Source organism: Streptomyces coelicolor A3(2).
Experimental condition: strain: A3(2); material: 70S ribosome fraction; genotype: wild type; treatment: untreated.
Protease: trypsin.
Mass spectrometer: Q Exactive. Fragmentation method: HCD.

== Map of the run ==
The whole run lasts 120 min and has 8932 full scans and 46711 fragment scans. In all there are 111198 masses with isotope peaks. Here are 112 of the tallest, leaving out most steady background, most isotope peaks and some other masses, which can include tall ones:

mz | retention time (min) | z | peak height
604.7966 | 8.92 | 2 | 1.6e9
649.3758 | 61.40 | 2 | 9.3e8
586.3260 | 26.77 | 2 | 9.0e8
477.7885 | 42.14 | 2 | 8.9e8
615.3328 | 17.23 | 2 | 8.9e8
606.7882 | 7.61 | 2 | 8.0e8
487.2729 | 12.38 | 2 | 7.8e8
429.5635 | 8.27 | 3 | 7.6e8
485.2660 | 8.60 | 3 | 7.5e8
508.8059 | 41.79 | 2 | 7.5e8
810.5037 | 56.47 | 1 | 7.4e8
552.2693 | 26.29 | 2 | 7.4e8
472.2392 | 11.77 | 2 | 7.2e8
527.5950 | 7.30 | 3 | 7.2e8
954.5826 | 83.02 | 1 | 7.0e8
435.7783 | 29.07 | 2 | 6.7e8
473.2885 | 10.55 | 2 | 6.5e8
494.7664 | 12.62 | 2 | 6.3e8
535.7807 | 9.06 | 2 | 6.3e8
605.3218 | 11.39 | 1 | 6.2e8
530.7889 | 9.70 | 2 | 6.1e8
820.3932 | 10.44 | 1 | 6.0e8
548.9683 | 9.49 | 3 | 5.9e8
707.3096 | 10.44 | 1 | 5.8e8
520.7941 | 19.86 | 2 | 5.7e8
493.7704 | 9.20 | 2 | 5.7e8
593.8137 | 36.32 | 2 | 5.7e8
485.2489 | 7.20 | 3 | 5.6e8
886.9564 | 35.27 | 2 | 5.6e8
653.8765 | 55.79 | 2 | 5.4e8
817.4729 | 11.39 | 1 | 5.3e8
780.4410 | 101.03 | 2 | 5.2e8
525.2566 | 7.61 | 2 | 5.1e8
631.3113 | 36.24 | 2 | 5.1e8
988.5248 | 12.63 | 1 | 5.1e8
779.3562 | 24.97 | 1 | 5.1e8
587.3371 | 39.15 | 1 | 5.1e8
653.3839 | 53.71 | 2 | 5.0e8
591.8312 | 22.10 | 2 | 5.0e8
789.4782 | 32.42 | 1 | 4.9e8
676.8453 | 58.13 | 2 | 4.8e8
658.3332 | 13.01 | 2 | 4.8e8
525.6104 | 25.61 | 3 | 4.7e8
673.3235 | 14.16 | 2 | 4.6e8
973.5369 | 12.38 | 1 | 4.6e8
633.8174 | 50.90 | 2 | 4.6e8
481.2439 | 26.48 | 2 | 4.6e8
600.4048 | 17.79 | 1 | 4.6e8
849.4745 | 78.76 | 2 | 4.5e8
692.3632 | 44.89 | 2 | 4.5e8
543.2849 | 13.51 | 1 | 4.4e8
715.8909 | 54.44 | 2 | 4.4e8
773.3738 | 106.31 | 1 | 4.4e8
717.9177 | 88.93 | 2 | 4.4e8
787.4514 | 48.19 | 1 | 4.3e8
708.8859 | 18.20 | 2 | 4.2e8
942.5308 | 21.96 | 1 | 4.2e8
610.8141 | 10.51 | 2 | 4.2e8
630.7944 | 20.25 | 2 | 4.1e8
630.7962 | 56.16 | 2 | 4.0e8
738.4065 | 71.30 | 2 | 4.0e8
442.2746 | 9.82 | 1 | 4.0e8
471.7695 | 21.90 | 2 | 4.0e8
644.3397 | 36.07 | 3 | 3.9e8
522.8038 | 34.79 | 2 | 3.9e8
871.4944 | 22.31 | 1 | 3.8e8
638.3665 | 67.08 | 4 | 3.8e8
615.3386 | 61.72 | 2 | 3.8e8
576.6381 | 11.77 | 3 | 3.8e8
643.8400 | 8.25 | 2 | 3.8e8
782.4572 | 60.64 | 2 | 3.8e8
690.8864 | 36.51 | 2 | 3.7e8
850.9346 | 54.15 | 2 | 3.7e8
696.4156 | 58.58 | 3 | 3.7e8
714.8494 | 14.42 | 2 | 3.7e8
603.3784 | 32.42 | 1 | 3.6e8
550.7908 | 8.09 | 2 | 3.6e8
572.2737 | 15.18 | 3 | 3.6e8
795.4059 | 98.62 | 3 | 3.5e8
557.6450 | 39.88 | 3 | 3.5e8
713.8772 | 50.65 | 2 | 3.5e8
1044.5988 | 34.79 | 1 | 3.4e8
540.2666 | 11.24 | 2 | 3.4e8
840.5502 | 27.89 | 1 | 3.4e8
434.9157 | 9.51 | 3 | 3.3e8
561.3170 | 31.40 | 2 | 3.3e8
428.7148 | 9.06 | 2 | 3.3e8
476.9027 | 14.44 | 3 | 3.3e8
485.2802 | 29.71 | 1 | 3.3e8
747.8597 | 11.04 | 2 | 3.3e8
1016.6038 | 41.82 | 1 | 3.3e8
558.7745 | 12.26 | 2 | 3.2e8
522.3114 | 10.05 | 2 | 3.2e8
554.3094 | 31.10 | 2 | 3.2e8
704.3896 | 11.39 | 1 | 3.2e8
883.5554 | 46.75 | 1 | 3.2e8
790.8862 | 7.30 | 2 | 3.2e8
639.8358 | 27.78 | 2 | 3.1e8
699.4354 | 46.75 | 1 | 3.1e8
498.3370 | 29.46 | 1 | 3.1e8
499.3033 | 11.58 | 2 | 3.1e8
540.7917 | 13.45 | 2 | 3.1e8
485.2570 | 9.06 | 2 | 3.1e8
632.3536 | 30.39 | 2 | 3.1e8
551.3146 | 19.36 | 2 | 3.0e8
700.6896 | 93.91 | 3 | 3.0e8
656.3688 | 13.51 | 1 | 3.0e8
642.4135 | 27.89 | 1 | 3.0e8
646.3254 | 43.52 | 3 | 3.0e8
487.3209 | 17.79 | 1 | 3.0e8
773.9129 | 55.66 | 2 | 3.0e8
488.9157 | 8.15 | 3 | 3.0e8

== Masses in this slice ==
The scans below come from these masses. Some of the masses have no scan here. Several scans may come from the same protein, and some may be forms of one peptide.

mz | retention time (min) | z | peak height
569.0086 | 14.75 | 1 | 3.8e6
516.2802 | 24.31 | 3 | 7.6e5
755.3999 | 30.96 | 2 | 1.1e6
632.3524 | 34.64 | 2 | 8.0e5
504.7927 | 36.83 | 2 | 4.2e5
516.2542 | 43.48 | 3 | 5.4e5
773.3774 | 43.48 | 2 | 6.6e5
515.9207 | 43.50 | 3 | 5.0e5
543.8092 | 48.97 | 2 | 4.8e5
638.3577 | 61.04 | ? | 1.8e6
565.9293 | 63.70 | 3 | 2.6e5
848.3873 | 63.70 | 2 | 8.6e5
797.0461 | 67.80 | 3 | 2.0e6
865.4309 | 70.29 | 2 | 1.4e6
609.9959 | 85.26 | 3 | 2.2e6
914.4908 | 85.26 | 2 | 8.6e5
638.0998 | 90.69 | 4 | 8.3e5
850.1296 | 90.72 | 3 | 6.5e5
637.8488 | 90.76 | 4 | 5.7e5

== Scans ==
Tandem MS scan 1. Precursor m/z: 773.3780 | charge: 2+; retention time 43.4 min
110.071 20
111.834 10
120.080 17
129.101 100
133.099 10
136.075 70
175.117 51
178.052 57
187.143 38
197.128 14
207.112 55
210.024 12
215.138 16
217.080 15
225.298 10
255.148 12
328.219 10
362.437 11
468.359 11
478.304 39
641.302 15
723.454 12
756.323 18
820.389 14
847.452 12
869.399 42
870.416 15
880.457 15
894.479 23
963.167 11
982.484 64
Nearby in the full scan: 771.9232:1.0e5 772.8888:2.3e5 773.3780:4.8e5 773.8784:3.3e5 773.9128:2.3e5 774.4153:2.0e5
Potential peptides:
- AYDTIIIDEAHER, fairly high
Annotated peaks:
110.071 20 imm(H)
111.834 10 ?
120.080 17 ?
129.101 100 ?
133.099 10 ?
136.075 70 imm(Y)
175.117 51 y1
178.052 57 ?
187.143 38 internal-TI-CO
197.128 14 internal-TI-H2O
207.112 55 a2
210.024 12 ?
215.138 16 internal-TI
217.080 15 internal-DT
225.298 10 ?
255.148 12 ?
328.219 10 internal-TII
362.437 11 ?
468.359 11 ?
478.304 39 ?
641.302 15 y5
723.454 12 ?
756.323 18 y6
820.389 14 ?
847.452 12 ?
869.399 42 y7
870.416 15 ?
880.457 15 ?
894.479 23 ?
963.167 11 ?
982.484 64 y8

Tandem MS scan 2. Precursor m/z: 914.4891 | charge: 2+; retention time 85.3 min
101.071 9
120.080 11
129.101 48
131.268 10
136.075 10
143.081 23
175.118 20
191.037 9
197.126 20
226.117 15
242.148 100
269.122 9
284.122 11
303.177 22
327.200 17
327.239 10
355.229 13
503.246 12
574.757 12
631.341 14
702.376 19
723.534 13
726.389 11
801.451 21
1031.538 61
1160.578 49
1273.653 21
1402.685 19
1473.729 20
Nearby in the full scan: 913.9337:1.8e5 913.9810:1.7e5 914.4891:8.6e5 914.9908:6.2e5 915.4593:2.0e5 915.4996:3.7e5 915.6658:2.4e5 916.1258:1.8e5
Potential peptides:
- AAVLAEIETEVAKAEQR, high
Annotated peaks:
101.071 9 imm(Q)
120.080 11 ?
129.101 48 ?
131.268 10 ?
136.075 10 ?
143.081 23 b2
175.118 20 y1
191.037 9 ?
197.126 20 ?
226.117 15 ?
242.148 100 b3
269.122 9 ?
284.122 11 ?
303.177 22 y2
327.200 17 ?
327.239 10 ?
355.229 13 b4
503.246 12 y4
574.757 12 ?
631.341 14 y5
702.376 19 y6
723.534 13 ?
726.389 11 ?
801.451 21 y7
1031.538 61 y9
1160.578 49 y10
1273.653 21 y11
1402.685 19 y12
1473.729 20 y13

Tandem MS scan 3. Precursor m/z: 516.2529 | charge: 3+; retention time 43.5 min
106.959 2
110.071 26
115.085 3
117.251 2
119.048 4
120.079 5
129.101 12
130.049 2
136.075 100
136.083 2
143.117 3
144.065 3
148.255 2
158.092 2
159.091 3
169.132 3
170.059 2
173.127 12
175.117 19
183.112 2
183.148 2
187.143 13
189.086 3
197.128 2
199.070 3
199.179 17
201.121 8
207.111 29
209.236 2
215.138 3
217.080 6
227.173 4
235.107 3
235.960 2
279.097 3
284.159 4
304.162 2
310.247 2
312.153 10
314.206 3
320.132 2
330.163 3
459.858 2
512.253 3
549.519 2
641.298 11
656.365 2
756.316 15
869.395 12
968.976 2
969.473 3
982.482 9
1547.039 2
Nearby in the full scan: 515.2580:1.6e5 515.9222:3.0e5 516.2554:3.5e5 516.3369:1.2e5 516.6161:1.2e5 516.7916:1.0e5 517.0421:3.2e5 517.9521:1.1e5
Potential peptides:
- AYDTIIIDEAHER via the M+1 peak, high
Annotated peaks:
106.959 2 ?
110.071 26 imm(H)
115.085 3 ?
117.251 2 ?
119.048 4 ?
120.079 5 ?
129.101 12 ?
130.049 2 ?
136.075 100 imm(Y)
136.083 2 ?
143.117 3 ?
144.065 3 ?
148.255 2 ?
158.092 2 y1-NH3
159.091 3 ?
169.132 3 ?
170.059 2 ?
173.127 12 ?
175.117 19 y1
183.112 2 ?
183.148 2 ?
187.143 13 internal-TI-CO
189.086 3 internal-DT-CO
197.128 2 internal-TI-H2O
199.070 3 internal-DT-H2O
199.179 17 internal-II-CO
201.121 8 ?
207.111 29 a2
209.236 2 ?
215.138 3 internal-TI
217.080 6 internal-DT
227.173 4 internal-II
235.107 3 b2
235.960 2 ?
279.097 3 internal-YD
284.159 4 ?
304.162 2 y2
310.247 2 ?
312.153 10 y5-H2O++
314.206 3 ?
320.132 2 ?
330.163 3 internal-DTI
459.858 2 ?
512.253 3 y4
549.519 2 ?
641.298 11 y5
656.365 2 ?
756.316 15 y6
869.395 12 y7
968.976 2 ?
969.473 3 ?
982.482 9 y8
1547.039 2 ?

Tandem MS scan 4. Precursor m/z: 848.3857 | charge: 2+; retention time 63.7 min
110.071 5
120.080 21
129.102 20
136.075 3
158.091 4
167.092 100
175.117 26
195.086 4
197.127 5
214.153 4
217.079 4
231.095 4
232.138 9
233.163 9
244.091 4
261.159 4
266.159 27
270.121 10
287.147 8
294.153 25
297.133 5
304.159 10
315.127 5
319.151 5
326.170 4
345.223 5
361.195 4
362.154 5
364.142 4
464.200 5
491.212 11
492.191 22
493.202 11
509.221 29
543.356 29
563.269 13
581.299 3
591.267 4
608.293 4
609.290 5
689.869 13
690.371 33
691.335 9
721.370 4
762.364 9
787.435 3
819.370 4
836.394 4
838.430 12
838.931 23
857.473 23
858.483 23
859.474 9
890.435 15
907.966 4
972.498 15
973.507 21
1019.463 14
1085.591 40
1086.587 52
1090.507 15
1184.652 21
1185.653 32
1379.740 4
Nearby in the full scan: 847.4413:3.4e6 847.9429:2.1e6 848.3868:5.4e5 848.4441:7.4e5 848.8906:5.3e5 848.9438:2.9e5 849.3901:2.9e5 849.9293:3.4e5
Potential peptides:
- LFDTEAEQAQAMWR, high
Annotated peaks:
110.071 5 ?
120.080 21 imm(F)
129.102 20 ?
136.075 3 ?
158.091 4 y1-NH3
167.092 100 ?
175.117 26 y1
195.086 4 ?
197.127 5 ?
214.153 4 ?
217.079 4 ?
231.095 4 ?
232.138 9 ?
233.163 9 a2
244.091 4 ?
261.159 4 b2
266.159 27 ?
270.121 10 ?
287.147 8 ?
294.153 25 ?
297.133 5 ?
304.159 10 ?
315.127 5 ?
319.151 5 ?
326.170 4 ?
345.223 5 ?
361.195 4 y2
362.154 5 ?
364.142 4 ?
464.200 5 ?
491.212 11 ?
492.191 22 ?
493.202 11 ?
509.221 29 ?
543.356 29 ?
563.269 13 y4
581.299 3 ?
591.267 4 ?
608.293 4 ?
609.290 5 ?
689.869 13 ?
690.371 33 ?
691.335 9 y5
721.370 4 ?
762.364 9 y6
787.435 3 ?
819.370 4 ?
836.394 4 ?
838.430 12 ?
838.931 23 ?
857.473 23 ?
858.483 23 ?
859.474 9 ?
890.435 15 y7
907.966 4 ?
972.498 15 ?
973.507 21 ?
1019.463 14 y8
1085.591 40 ?
1086.587 52 ?
1090.507 15 y9
1184.652 21 ?
1185.653 32 ?
1379.740 4 ?

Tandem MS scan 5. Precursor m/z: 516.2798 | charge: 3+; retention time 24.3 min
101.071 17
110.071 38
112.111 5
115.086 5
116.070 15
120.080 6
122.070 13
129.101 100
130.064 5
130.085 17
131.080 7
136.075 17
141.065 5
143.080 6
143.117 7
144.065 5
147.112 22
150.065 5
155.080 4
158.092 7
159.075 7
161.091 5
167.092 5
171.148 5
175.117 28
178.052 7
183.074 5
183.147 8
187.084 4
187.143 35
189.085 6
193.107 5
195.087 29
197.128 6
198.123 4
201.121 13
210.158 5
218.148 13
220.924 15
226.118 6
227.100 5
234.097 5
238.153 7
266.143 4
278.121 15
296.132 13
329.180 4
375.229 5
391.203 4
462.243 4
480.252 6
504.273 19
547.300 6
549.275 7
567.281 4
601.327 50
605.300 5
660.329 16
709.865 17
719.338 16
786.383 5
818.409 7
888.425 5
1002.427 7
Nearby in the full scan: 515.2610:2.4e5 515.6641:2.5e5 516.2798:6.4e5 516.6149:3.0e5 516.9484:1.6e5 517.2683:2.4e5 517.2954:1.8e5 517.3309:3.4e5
Potential peptides:
- KVNYGRIDPEISR, high
Annotated peaks:
101.071 17 ?
110.071 38 ?
112.111 5 ?
115.086 5 ?
116.070 15 ?
120.080 6 ?
122.070 13 ?
129.101 100 ?
130.064 5 ?
130.085 17 ?
131.080 7 ?
136.075 17 imm(Y)
141.065 5 ?
143.080 6 ?
143.117 7 ?
144.065 5 ?
147.112 22 ?
150.065 5 ?
155.080 4 ?
158.092 7 y1-NH3
159.075 7 ?
161.091 5 ?
167.092 5 ?
171.148 5 ?
175.117 28 y1
178.052 7 ?
183.074 5 ?
183.147 8 ?
187.084 4 ?
187.143 35 ?
189.085 6 ?
193.107 5 ?
195.087 29 ?
197.128 6 ?
198.123 4 ?
201.121 13 ?
210.158 5 b2-H2O
218.148 13 ?
220.924 15 ?
226.118 6 ?
227.100 5 ?
234.097 5 ?
238.153 7 ?
266.143 4 ?
278.121 15 ?
296.132 13 ?
329.180 4 ?
375.229 5 y3
391.203 4 ?
462.243 4 ?
480.252 6 ?
504.273 19 y4
547.300 6 ?
549.275 7 ?
567.281 4 ?
601.327 50 y5
605.300 5 ?
660.329 16 y11++
709.865 17 y12++
719.338 16 ?
786.383 5 ?
818.409 7 ?
888.425 5 ?
1002.427 7 ?

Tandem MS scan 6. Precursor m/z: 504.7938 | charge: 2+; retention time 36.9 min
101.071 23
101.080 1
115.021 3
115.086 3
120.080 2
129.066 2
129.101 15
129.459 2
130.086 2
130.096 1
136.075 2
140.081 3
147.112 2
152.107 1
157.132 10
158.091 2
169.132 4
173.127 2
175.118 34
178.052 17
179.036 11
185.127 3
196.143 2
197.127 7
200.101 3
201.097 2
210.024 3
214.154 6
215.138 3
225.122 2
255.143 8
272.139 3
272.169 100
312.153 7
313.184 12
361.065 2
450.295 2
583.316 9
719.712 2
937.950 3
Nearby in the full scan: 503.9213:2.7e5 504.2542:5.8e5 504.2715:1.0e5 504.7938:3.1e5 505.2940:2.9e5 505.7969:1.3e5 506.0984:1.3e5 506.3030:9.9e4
Potential peptides:
- LAQLPVDPR, high
Annotated peaks:
101.071 23 imm(Q)
101.080 1 ?
115.021 3 ?
115.086 3 ?
120.080 2 ?
129.066 2 ?
129.101 15 ?
129.459 2 ?
130.086 2 ?
130.096 1 ?
136.075 2 ?
140.081 3 ?
147.112 2 ?
152.107 1 ?
157.132 10 a2
158.091 2 y1-NH3
169.132 4 internal-PV-CO
173.127 2 ?
175.118 34 y1
178.052 17 ?
179.036 11 ?
185.127 3 b2
196.143 2 ?
197.127 7 internal-PV
200.101 3 internal-AQ
201.097 2 ?
210.024 3 ?
214.154 6 ?
215.138 3 ?
225.122 2 ?
255.143 8 y2-NH3
272.139 3 ?
272.169 100 y2
312.153 7 internal-PVD
313.184 12 b3
361.065 2 ?
450.295 2 ?
583.316 9 y5
719.712 2 ?
937.950 3 ?

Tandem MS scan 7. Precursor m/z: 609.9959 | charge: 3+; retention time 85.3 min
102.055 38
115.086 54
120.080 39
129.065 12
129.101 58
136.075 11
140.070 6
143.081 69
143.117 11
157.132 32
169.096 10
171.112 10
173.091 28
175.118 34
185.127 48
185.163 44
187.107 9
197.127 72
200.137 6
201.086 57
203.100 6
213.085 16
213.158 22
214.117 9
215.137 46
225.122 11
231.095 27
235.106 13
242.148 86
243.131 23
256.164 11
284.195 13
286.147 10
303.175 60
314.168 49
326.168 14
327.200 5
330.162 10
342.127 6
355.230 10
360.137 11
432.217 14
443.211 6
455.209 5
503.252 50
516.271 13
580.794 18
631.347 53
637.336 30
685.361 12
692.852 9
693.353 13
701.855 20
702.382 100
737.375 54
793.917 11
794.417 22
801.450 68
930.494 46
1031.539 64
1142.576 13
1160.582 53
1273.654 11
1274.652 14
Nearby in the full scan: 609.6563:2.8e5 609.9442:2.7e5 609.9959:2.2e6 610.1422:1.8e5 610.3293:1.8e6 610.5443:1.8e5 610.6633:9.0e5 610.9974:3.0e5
The same neutral mass as scan 2, in a different charge state and at about the same time. Recurring here: scan 2's y2, y4, y5, y6, y7, y9, y10 and y11.
Potential peptides:
- AAVLAEIETEVAKAEQR, high
Annotated peaks:
102.055 38 imm(E)
115.086 54 a2
120.080 39 ?
129.065 12 ?
129.101 58 ?
136.075 11 ?
140.070 6 ?
143.081 69 b2
143.117 11 internal-AV-CO
157.132 32 internal-LA-CO
169.096 10 ?
171.112 10 internal-AV
173.091 28 internal-AE-CO
175.118 34 y1
185.127 48 internal-LA
185.163 44 internal-VL-CO
187.107 9 ?
197.127 72 ?
200.137 6 internal-AK
201.086 57 internal-AE
203.100 6 internal-ET-CO
213.085 16 internal-ET-H2O
213.158 22 internal-VL
214.117 9 ?
215.137 46 internal-EI-CO
225.122 11 internal-EI-H2O
231.095 27 internal-ET
235.106 13 ?
242.148 86 b3
243.131 23 internal-EI
256.164 11 ?
284.195 13 internal-AVL
286.147 10 y2-NH3
303.175 60 y2
314.168 49 internal-LAE
326.168 14 ?
327.200 5 ?
330.162 10 internal-TEV
342.127 6 internal-ETE-H2O
355.230 10 b4
360.137 11 internal-ETE
432.217 14 y3
443.211 6 internal-AEIE
455.209 5 ?
503.252 50 y4
516.271 13 y9++
580.794 18 y10++
631.347 53 y5
637.336 30 y11++
685.361 12 y6-NH3
692.852 9 y12-H2O++
693.353 13 y12-H2O++ M+1
701.855 20 y12++
702.382 100 y6
737.375 54 y13++
793.917 11 y14++
794.417 22 ?
801.450 68 y7
930.494 46 y8
1031.539 64 y9
1142.576 13 y10-H2O
1160.582 53 y10
1273.654 11 y11
1274.652 14 y11 M+1

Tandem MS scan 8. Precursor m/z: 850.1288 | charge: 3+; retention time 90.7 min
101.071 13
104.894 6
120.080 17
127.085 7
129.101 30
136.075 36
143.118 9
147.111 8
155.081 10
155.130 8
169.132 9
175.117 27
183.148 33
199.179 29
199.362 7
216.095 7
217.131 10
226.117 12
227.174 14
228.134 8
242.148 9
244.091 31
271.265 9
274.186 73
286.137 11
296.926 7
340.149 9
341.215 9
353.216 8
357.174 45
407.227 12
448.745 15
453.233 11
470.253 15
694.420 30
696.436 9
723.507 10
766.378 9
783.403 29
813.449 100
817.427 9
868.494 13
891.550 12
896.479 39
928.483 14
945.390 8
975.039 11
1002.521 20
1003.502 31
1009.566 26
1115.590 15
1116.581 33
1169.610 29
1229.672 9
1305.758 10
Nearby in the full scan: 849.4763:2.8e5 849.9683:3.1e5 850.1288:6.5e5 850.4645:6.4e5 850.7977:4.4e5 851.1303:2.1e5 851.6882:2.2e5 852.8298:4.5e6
Potential peptides:
- NIRDGVQLLQELGALDPAQKDVR, fairly high
Annotated peaks:
101.071 13 imm(Q)
104.894 6 ?
120.080 17 ?
127.085 7 ?
129.101 30 ?
136.075 36 ?
143.118 9 ?
147.111 8 ?
155.081 10 ?
155.130 8 ?
169.132 9 ?
175.117 27 y1
183.148 33 ?
199.179 29 ?
199.362 7 ?
216.095 7 ?
217.131 10 ?
226.117 12 ?
227.174 14 ?
228.134 8 b2
242.148 9 internal-LGA
244.091 31 ?
271.265 9 ?
274.186 73 y2
286.137 11 ?
296.926 7 ?
340.149 9 ?
341.215 9 internal-VQL
353.216 8 ?
357.174 45 internal-GALD
407.227 12 y7++
448.745 15 b8++
453.233 11 ?
470.253 15 ?
694.420 30 ?
696.436 9 ?
723.507 10 ?
766.378 9 b7-NH3
783.403 29 b7
813.449 100 y7
817.427 9 ?
868.494 13 a8
891.550 12 ?
896.479 39 b8
928.483 14 y8
945.390 8 ?
975.039 11 ?
1002.521 20 ?
1003.502 31 ?
1009.566 26 b9
1115.590 15 ?
1116.581 33 ?
1169.610 29 y11
1229.672 9 ?
1305.758 10 ?

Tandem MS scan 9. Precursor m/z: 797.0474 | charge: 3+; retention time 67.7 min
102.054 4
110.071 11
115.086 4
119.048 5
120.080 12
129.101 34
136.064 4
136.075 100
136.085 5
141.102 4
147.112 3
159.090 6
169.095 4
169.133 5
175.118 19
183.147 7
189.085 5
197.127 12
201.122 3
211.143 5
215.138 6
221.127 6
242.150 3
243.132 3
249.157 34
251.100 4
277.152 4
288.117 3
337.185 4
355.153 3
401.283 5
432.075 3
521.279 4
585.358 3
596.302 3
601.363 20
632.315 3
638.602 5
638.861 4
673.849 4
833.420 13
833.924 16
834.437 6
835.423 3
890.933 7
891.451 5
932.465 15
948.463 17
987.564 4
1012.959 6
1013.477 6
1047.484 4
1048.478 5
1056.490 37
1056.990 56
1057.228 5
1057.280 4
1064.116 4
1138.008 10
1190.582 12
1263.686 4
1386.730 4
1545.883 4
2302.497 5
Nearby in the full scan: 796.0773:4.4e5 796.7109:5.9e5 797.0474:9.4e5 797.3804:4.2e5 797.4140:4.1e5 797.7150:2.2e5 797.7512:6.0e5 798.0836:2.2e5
Potential peptides:
- LYSEDDFTARPEFTDAEILR via the M+1 peak, high
Annotated peaks:
102.054 4 imm(E)
110.071 11 ?
115.086 4 ?
119.048 5 ?
120.080 12 imm(F)
129.101 34 ?
136.064 4 ?
136.075 100 imm(Y)
136.085 5 ?
141.102 4 ?
147.112 3 ?
159.090 6 ?
169.095 4 ?
169.133 5 ?
175.118 19 y1
183.147 7 ?
189.085 5 ?
197.127 12 ?
201.122 3 ?
211.143 5 ?
215.138 6 internal-EI-CO
221.127 6 ?
242.150 3 ?
243.132 3 internal-EI
249.157 34 a2
251.100 4 internal-YS
277.152 4 b2
288.117 3 internal-TDA
337.185 4 ?
355.153 3 ?
401.283 5 y3
432.075 3 ?
521.279 4 ?
585.358 3 ?
596.302 3 ?
601.363 20 y5
632.315 3 ?
638.602 5 ?
638.861 4 ?
673.849 4 y11++
833.420 13 y14++
833.924 16 y14++ M+1
834.437 6 ?
835.423 3 ?
890.933 7 y15++
891.451 5 ?
932.465 15 ?
948.463 17 y16++
987.564 4 ?
1012.959 6 y17++
1013.477 6 ?
1047.484 4 y18-H2O++
1048.478 5 ?
1056.490 37 y18++
1056.990 56 y18++ M+1
1057.228 5 ?
1057.280 4 ?
1064.116 4 ?
1138.008 10 y19++
1190.582 12 y10
1263.686 4 ?
1386.730 4 ?
1545.883 4 ?
2302.497 5 ?

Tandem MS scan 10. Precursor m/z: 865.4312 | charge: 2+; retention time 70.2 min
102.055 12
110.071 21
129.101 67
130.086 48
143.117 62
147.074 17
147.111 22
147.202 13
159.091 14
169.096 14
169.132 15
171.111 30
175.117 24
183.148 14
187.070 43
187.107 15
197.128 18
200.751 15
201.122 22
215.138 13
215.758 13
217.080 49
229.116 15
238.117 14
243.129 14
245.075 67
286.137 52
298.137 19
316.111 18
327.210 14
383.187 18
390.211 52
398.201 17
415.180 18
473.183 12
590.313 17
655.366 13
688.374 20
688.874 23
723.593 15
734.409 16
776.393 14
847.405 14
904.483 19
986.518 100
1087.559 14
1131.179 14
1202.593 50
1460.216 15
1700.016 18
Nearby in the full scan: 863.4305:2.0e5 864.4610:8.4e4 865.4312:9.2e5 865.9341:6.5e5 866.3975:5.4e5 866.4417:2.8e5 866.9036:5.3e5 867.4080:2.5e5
Potential peptides:
- VADELDTPLGETVGWK, high
Annotated peaks:
102.055 12 imm(E)
110.071 21 ?
129.101 67 y1-H2O
130.086 48 y1-NH3
143.117 62 a2
147.074 17 ?
147.111 22 y1
147.202 13 ?
159.091 14 imm(W)
169.096 14 ?
169.132 15 ?
171.111 30 b2
175.117 24 ?
183.148 14 ?
187.070 43 ?
187.107 15 ?
197.128 18 ?
200.751 15 ?
201.122 22 ?
215.138 13 ?
215.758 13 ?
217.080 49 ?
229.116 15 ?
238.117 14 ?
243.129 14 ?
245.075 67 ?
286.137 52 b3
298.137 19 ?
316.111 18 internal-ADE
327.210 14 ?
383.187 18 ?
390.211 52 y3
398.201 17 ?
415.180 18 b4
473.183 12 internal-DELD
590.313 17 y5
655.366 13 ?
688.374 20 ?
688.874 23 ?
723.593 15 ?
734.409 16 ?
776.393 14 y7
847.405 14 ?
904.483 19 ?
986.518 100 y9
1087.559 14 y10
1131.179 14 ?
1202.593 50 y11
1460.216 15 ?
1700.016 18 ?

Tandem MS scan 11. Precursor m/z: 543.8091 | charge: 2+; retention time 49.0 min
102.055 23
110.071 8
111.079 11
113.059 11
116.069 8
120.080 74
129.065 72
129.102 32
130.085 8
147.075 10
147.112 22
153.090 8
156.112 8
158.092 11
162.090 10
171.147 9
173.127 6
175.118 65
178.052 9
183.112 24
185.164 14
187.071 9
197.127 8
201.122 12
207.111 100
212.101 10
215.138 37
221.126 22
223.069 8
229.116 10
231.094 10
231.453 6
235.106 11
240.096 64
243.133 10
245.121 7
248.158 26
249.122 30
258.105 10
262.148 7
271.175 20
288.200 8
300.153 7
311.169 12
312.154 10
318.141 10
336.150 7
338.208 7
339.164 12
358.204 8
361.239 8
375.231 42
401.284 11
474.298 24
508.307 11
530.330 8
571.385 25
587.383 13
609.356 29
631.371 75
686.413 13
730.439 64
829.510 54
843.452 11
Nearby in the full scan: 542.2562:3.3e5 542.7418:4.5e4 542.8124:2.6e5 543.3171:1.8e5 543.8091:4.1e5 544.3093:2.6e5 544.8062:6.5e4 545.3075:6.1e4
Potential peptides:
- EQVVTELIR, high
Annotated peaks:
102.055 23 a1
110.071 8 ?
111.079 11 ?
113.059 11 ?
116.069 8 ?
120.080 74 ?
129.065 72 ?
129.102 32 ?
130.085 8 ?
147.075 10 ?
147.112 22 ?
153.090 8 ?
156.112 8 ?
158.092 11 y1-NH3
162.090 10 ?
171.147 9 ?
173.127 6 ?
175.118 65 y1
178.052 9 ?
183.112 24 ?
185.164 14 ?
187.071 9 ?
197.127 8 ?
201.122 12 ?
207.111 100 ?
212.101 10 ?
215.138 37 ?
221.126 22 ?
223.069 8 ?
229.116 10 ?
231.094 10 ?
231.453 6 ?
235.106 11 ?
240.096 64 b2-H2O
243.133 10 ?
245.121 7 ?
248.158 26 ?
249.122 30 ?
258.105 10 b2
262.148 7 ?
271.175 20 y2-NH3
288.200 8 y2
300.153 7 ?
311.169 12 ?
312.154 10 ?
318.141 10 ?
336.150 7 ?
338.208 7 ?
339.164 12 b3-H2O
358.204 8 ?
361.239 8 ?
375.231 42 ?
401.284 11 y3
474.298 24 ?
508.307 11 ?
530.330 8 y4
571.385 25 ?
587.383 13 ?
609.356 29 ?
631.371 75 y5
686.413 13 ?
730.439 64 y6
829.510 54 y7
843.452 11 ?

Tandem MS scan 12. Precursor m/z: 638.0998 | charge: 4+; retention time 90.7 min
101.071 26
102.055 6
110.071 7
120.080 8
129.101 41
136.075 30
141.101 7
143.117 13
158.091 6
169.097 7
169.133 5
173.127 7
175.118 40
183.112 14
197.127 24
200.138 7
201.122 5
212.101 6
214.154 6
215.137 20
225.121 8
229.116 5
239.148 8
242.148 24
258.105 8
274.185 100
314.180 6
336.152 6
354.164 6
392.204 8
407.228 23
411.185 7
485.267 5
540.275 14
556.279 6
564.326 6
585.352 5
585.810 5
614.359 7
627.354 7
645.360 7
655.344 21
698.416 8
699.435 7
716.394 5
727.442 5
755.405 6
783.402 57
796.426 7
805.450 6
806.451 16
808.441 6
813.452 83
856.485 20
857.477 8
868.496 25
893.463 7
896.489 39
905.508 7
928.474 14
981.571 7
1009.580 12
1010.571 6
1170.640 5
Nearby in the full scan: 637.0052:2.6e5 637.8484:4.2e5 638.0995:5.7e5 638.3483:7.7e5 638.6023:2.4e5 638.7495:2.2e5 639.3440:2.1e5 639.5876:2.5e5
Potential peptides:
- NIRDGVQLLQELGALDPAQKDVR via the M+1 peak, high
Annotated peaks:
101.071 26 imm(Q)
102.055 6 imm(E)
110.071 7 ?
120.080 8 ?
129.101 41 ?
136.075 30 ?
141.101 7 internal-PA-CO
143.117 13 ?
158.091 6 y1-NH3
169.097 7 internal-PA
169.133 5 ?
173.127 7 ?
175.118 40 y1
183.112 14 ?
197.127 24 ?
200.138 7 a2
201.122 5 internal-LD-CO
212.101 6 ?
214.154 6 internal-QL-CO
215.137 20 ?
225.121 8 ?
229.116 5 internal-LD
239.148 8 ?
242.148 24 internal-QL
258.105 8 internal-QE
274.185 100 y2
314.180 6 y5-H2O++
336.152 6 ?
354.164 6 ?
392.204 8 b7++
407.228 23 y7++
411.185 7 ?
485.267 5 ?
540.275 14 internal-PAQKD
556.279 6 b5
564.326 6 ?
585.352 5 ?
585.810 5 ?
614.359 7 ?
627.354 7 y5-H2O
645.360 7 y5
655.344 21 b6
698.416 8 ?
699.435 7 ?
716.394 5 y6
727.442 5 ?
755.405 6 a7
783.402 57 b7
796.426 7 y7-NH3
805.450 6 ?
806.451 16 ?
808.441 6 ?
813.452 83 y7
856.485 20 ?
857.477 8 ?
868.496 25 a8
893.463 7 ?
896.489 39 b8
905.508 7 ?
928.474 14 y8
981.571 7 a9
1009.580 12 b9
1010.571 6 ?
1170.640 5 ?

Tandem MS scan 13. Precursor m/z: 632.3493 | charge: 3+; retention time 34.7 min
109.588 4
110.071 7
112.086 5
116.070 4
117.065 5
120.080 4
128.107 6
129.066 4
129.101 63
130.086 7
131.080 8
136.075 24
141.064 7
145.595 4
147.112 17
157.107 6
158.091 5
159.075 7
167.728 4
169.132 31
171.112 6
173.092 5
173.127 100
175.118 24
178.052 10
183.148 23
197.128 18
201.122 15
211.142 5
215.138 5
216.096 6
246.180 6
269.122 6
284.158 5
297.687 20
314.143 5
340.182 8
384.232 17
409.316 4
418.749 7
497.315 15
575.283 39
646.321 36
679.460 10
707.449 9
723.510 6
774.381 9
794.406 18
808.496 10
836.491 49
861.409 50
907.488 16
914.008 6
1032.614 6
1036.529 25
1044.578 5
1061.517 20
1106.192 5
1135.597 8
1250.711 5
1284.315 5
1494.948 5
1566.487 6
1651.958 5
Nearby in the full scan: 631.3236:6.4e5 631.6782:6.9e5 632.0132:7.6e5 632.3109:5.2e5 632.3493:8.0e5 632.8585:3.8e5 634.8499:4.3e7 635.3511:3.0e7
Potential peptides:
- VQRLPIEPVSQASANQR via the M+2 peak, high
Annotated peaks:
109.588 4 ?
110.071 7 ?
112.086 5 imm(R-NH3)
116.070 4 ?
117.065 5 ?
120.080 4 ?
128.107 6 ?
129.066 4 ?
129.101 63 ?
130.086 7 ?
131.080 8 ?
136.075 24 ?
141.064 7 ?
145.595 4 ?
147.112 17 ?
157.107 6 y1-H2O
158.091 5 y1-NH3
159.075 7 ?
167.728 4 ?
169.132 31 ?
171.112 6 ?
173.092 5 ?
173.127 100 ?
175.118 24 y1
178.052 10 ?
183.148 23 ?
197.128 18 ?
201.122 15 ?
211.142 5 ?
215.138 5 ?
216.096 6 ?
246.180 6 ?
269.122 6 ?
284.158 5 internal-PVS
297.687 20 b5++
314.143 5 internal-ANQ
340.182 8 internal-PIE
384.232 17 b3
409.316 4 ?
418.749 7 b7++
497.315 15 b4
575.283 39 y5
646.321 36 y6
679.460 10 a6
707.449 9 b6
723.510 6 ?
774.381 9 y7
794.406 18 ?
808.496 10 a7
836.491 49 b7
861.409 50 y8
907.488 16 ?
914.008 6 ?
1032.614 6 b9
1036.529 25 ?
1044.578 5 ?
1061.517 20 ?
1106.192 5 ?
1135.597 8 ?
1250.711 5 ?
1284.315 5 ?
1494.948 5 ?
1566.487 6 ?
1651.958 5 ?

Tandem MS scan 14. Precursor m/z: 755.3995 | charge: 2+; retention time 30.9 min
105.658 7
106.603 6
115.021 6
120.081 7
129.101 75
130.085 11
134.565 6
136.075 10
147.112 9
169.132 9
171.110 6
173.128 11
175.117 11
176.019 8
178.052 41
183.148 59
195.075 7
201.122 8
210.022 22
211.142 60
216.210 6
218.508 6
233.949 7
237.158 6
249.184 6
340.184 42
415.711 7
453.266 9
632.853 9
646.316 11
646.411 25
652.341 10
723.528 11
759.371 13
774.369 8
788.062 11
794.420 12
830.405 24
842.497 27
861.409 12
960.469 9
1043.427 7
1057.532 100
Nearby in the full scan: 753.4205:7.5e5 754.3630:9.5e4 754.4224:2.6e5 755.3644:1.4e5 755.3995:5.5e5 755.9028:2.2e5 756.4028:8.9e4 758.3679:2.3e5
Potential peptides:
- LPIEPVSQASANQR, fairly high
Annotated peaks:
105.658 7 ?
106.603 6 ?
115.021 6 ?
120.081 7 ?
129.101 75 ?
130.085 11 ?
134.565 6 ?
136.075 10 ?
147.112 9 ?
169.132 9 ?
171.110 6 ?
173.128 11 ?
175.117 11 y1
176.019 8 ?
178.052 41 ?
183.148 59 a2
195.075 7 ?
201.122 8 ?
210.022 22 ?
211.142 60 b2
216.210 6 ?
218.508 6 ?
233.949 7 ?
237.158 6 ?
249.184 6 ?
340.184 42 internal-PIE
415.711 7 ?
453.266 9 b4
632.853 9 ?
646.316 11 y6
646.411 25 ?
652.341 10 ?
723.528 11 ?
759.371 13 ?
774.369 8 ?
788.062 11 ?
794.420 12 ?
830.405 24 ?
842.497 27 ?
861.409 12 y8
960.469 9 y9
1043.427 7 ?
1057.532 100 y10

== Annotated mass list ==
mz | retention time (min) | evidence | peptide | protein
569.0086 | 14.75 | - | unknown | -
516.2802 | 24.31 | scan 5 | KVNYGRIDPEISR | hrpA
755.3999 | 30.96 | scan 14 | LPIEPVSQASANQR | hrpA
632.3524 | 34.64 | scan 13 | VQRLPIEPVSQASANQR via the M+2 peak | hrpA
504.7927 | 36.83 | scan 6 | LAQLPVDPR | hrpA
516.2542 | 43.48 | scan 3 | AYDTIIIDEAHER via the M+1 peak | hrpA
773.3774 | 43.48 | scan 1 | AYDTIIIDEAHER | hrpA
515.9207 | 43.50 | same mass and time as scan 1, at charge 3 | AYDTIIIDEAHER | hrpA
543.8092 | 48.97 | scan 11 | EQVVTELIR | hrpA
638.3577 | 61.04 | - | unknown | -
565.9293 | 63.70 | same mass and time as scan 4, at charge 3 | LFDTEAEQAQAMWR | hrpA
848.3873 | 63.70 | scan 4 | LFDTEAEQAQAMWR | hrpA
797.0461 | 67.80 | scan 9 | LYSEDDFTARPEFTDAEILR via the M+1 peak | hrpA
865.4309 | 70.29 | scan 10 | VADELDTPLGETVGWK | hrpA
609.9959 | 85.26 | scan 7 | AAVLAEIETEVAKAEQR | hrpA
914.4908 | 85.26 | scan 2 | AAVLAEIETEVAKAEQR | hrpA
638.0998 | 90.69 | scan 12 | NIRDGVQLLQELGALDPAQKDVR via the M+1 peak | hrpA
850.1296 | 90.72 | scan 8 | NIRDGVQLLQELGALDPAQKDVR | hrpA
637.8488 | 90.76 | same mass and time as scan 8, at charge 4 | NIRDGVQLLQELGALDPAQKDVR | hrpA

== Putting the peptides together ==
- Scans 1, 2, 3, 4, 5, 6, 7, 8, 9, 10, 11, 12, 13 and 14: 11 peptides of RNA helicase (hrpA, Q9RKJ4). These scans cover residues 44-60, 142-157, 191-203, 382-398, 413-432, 463-485, 495-503, 749-761, 915-923 and 1081-1094 of its 1327 residues.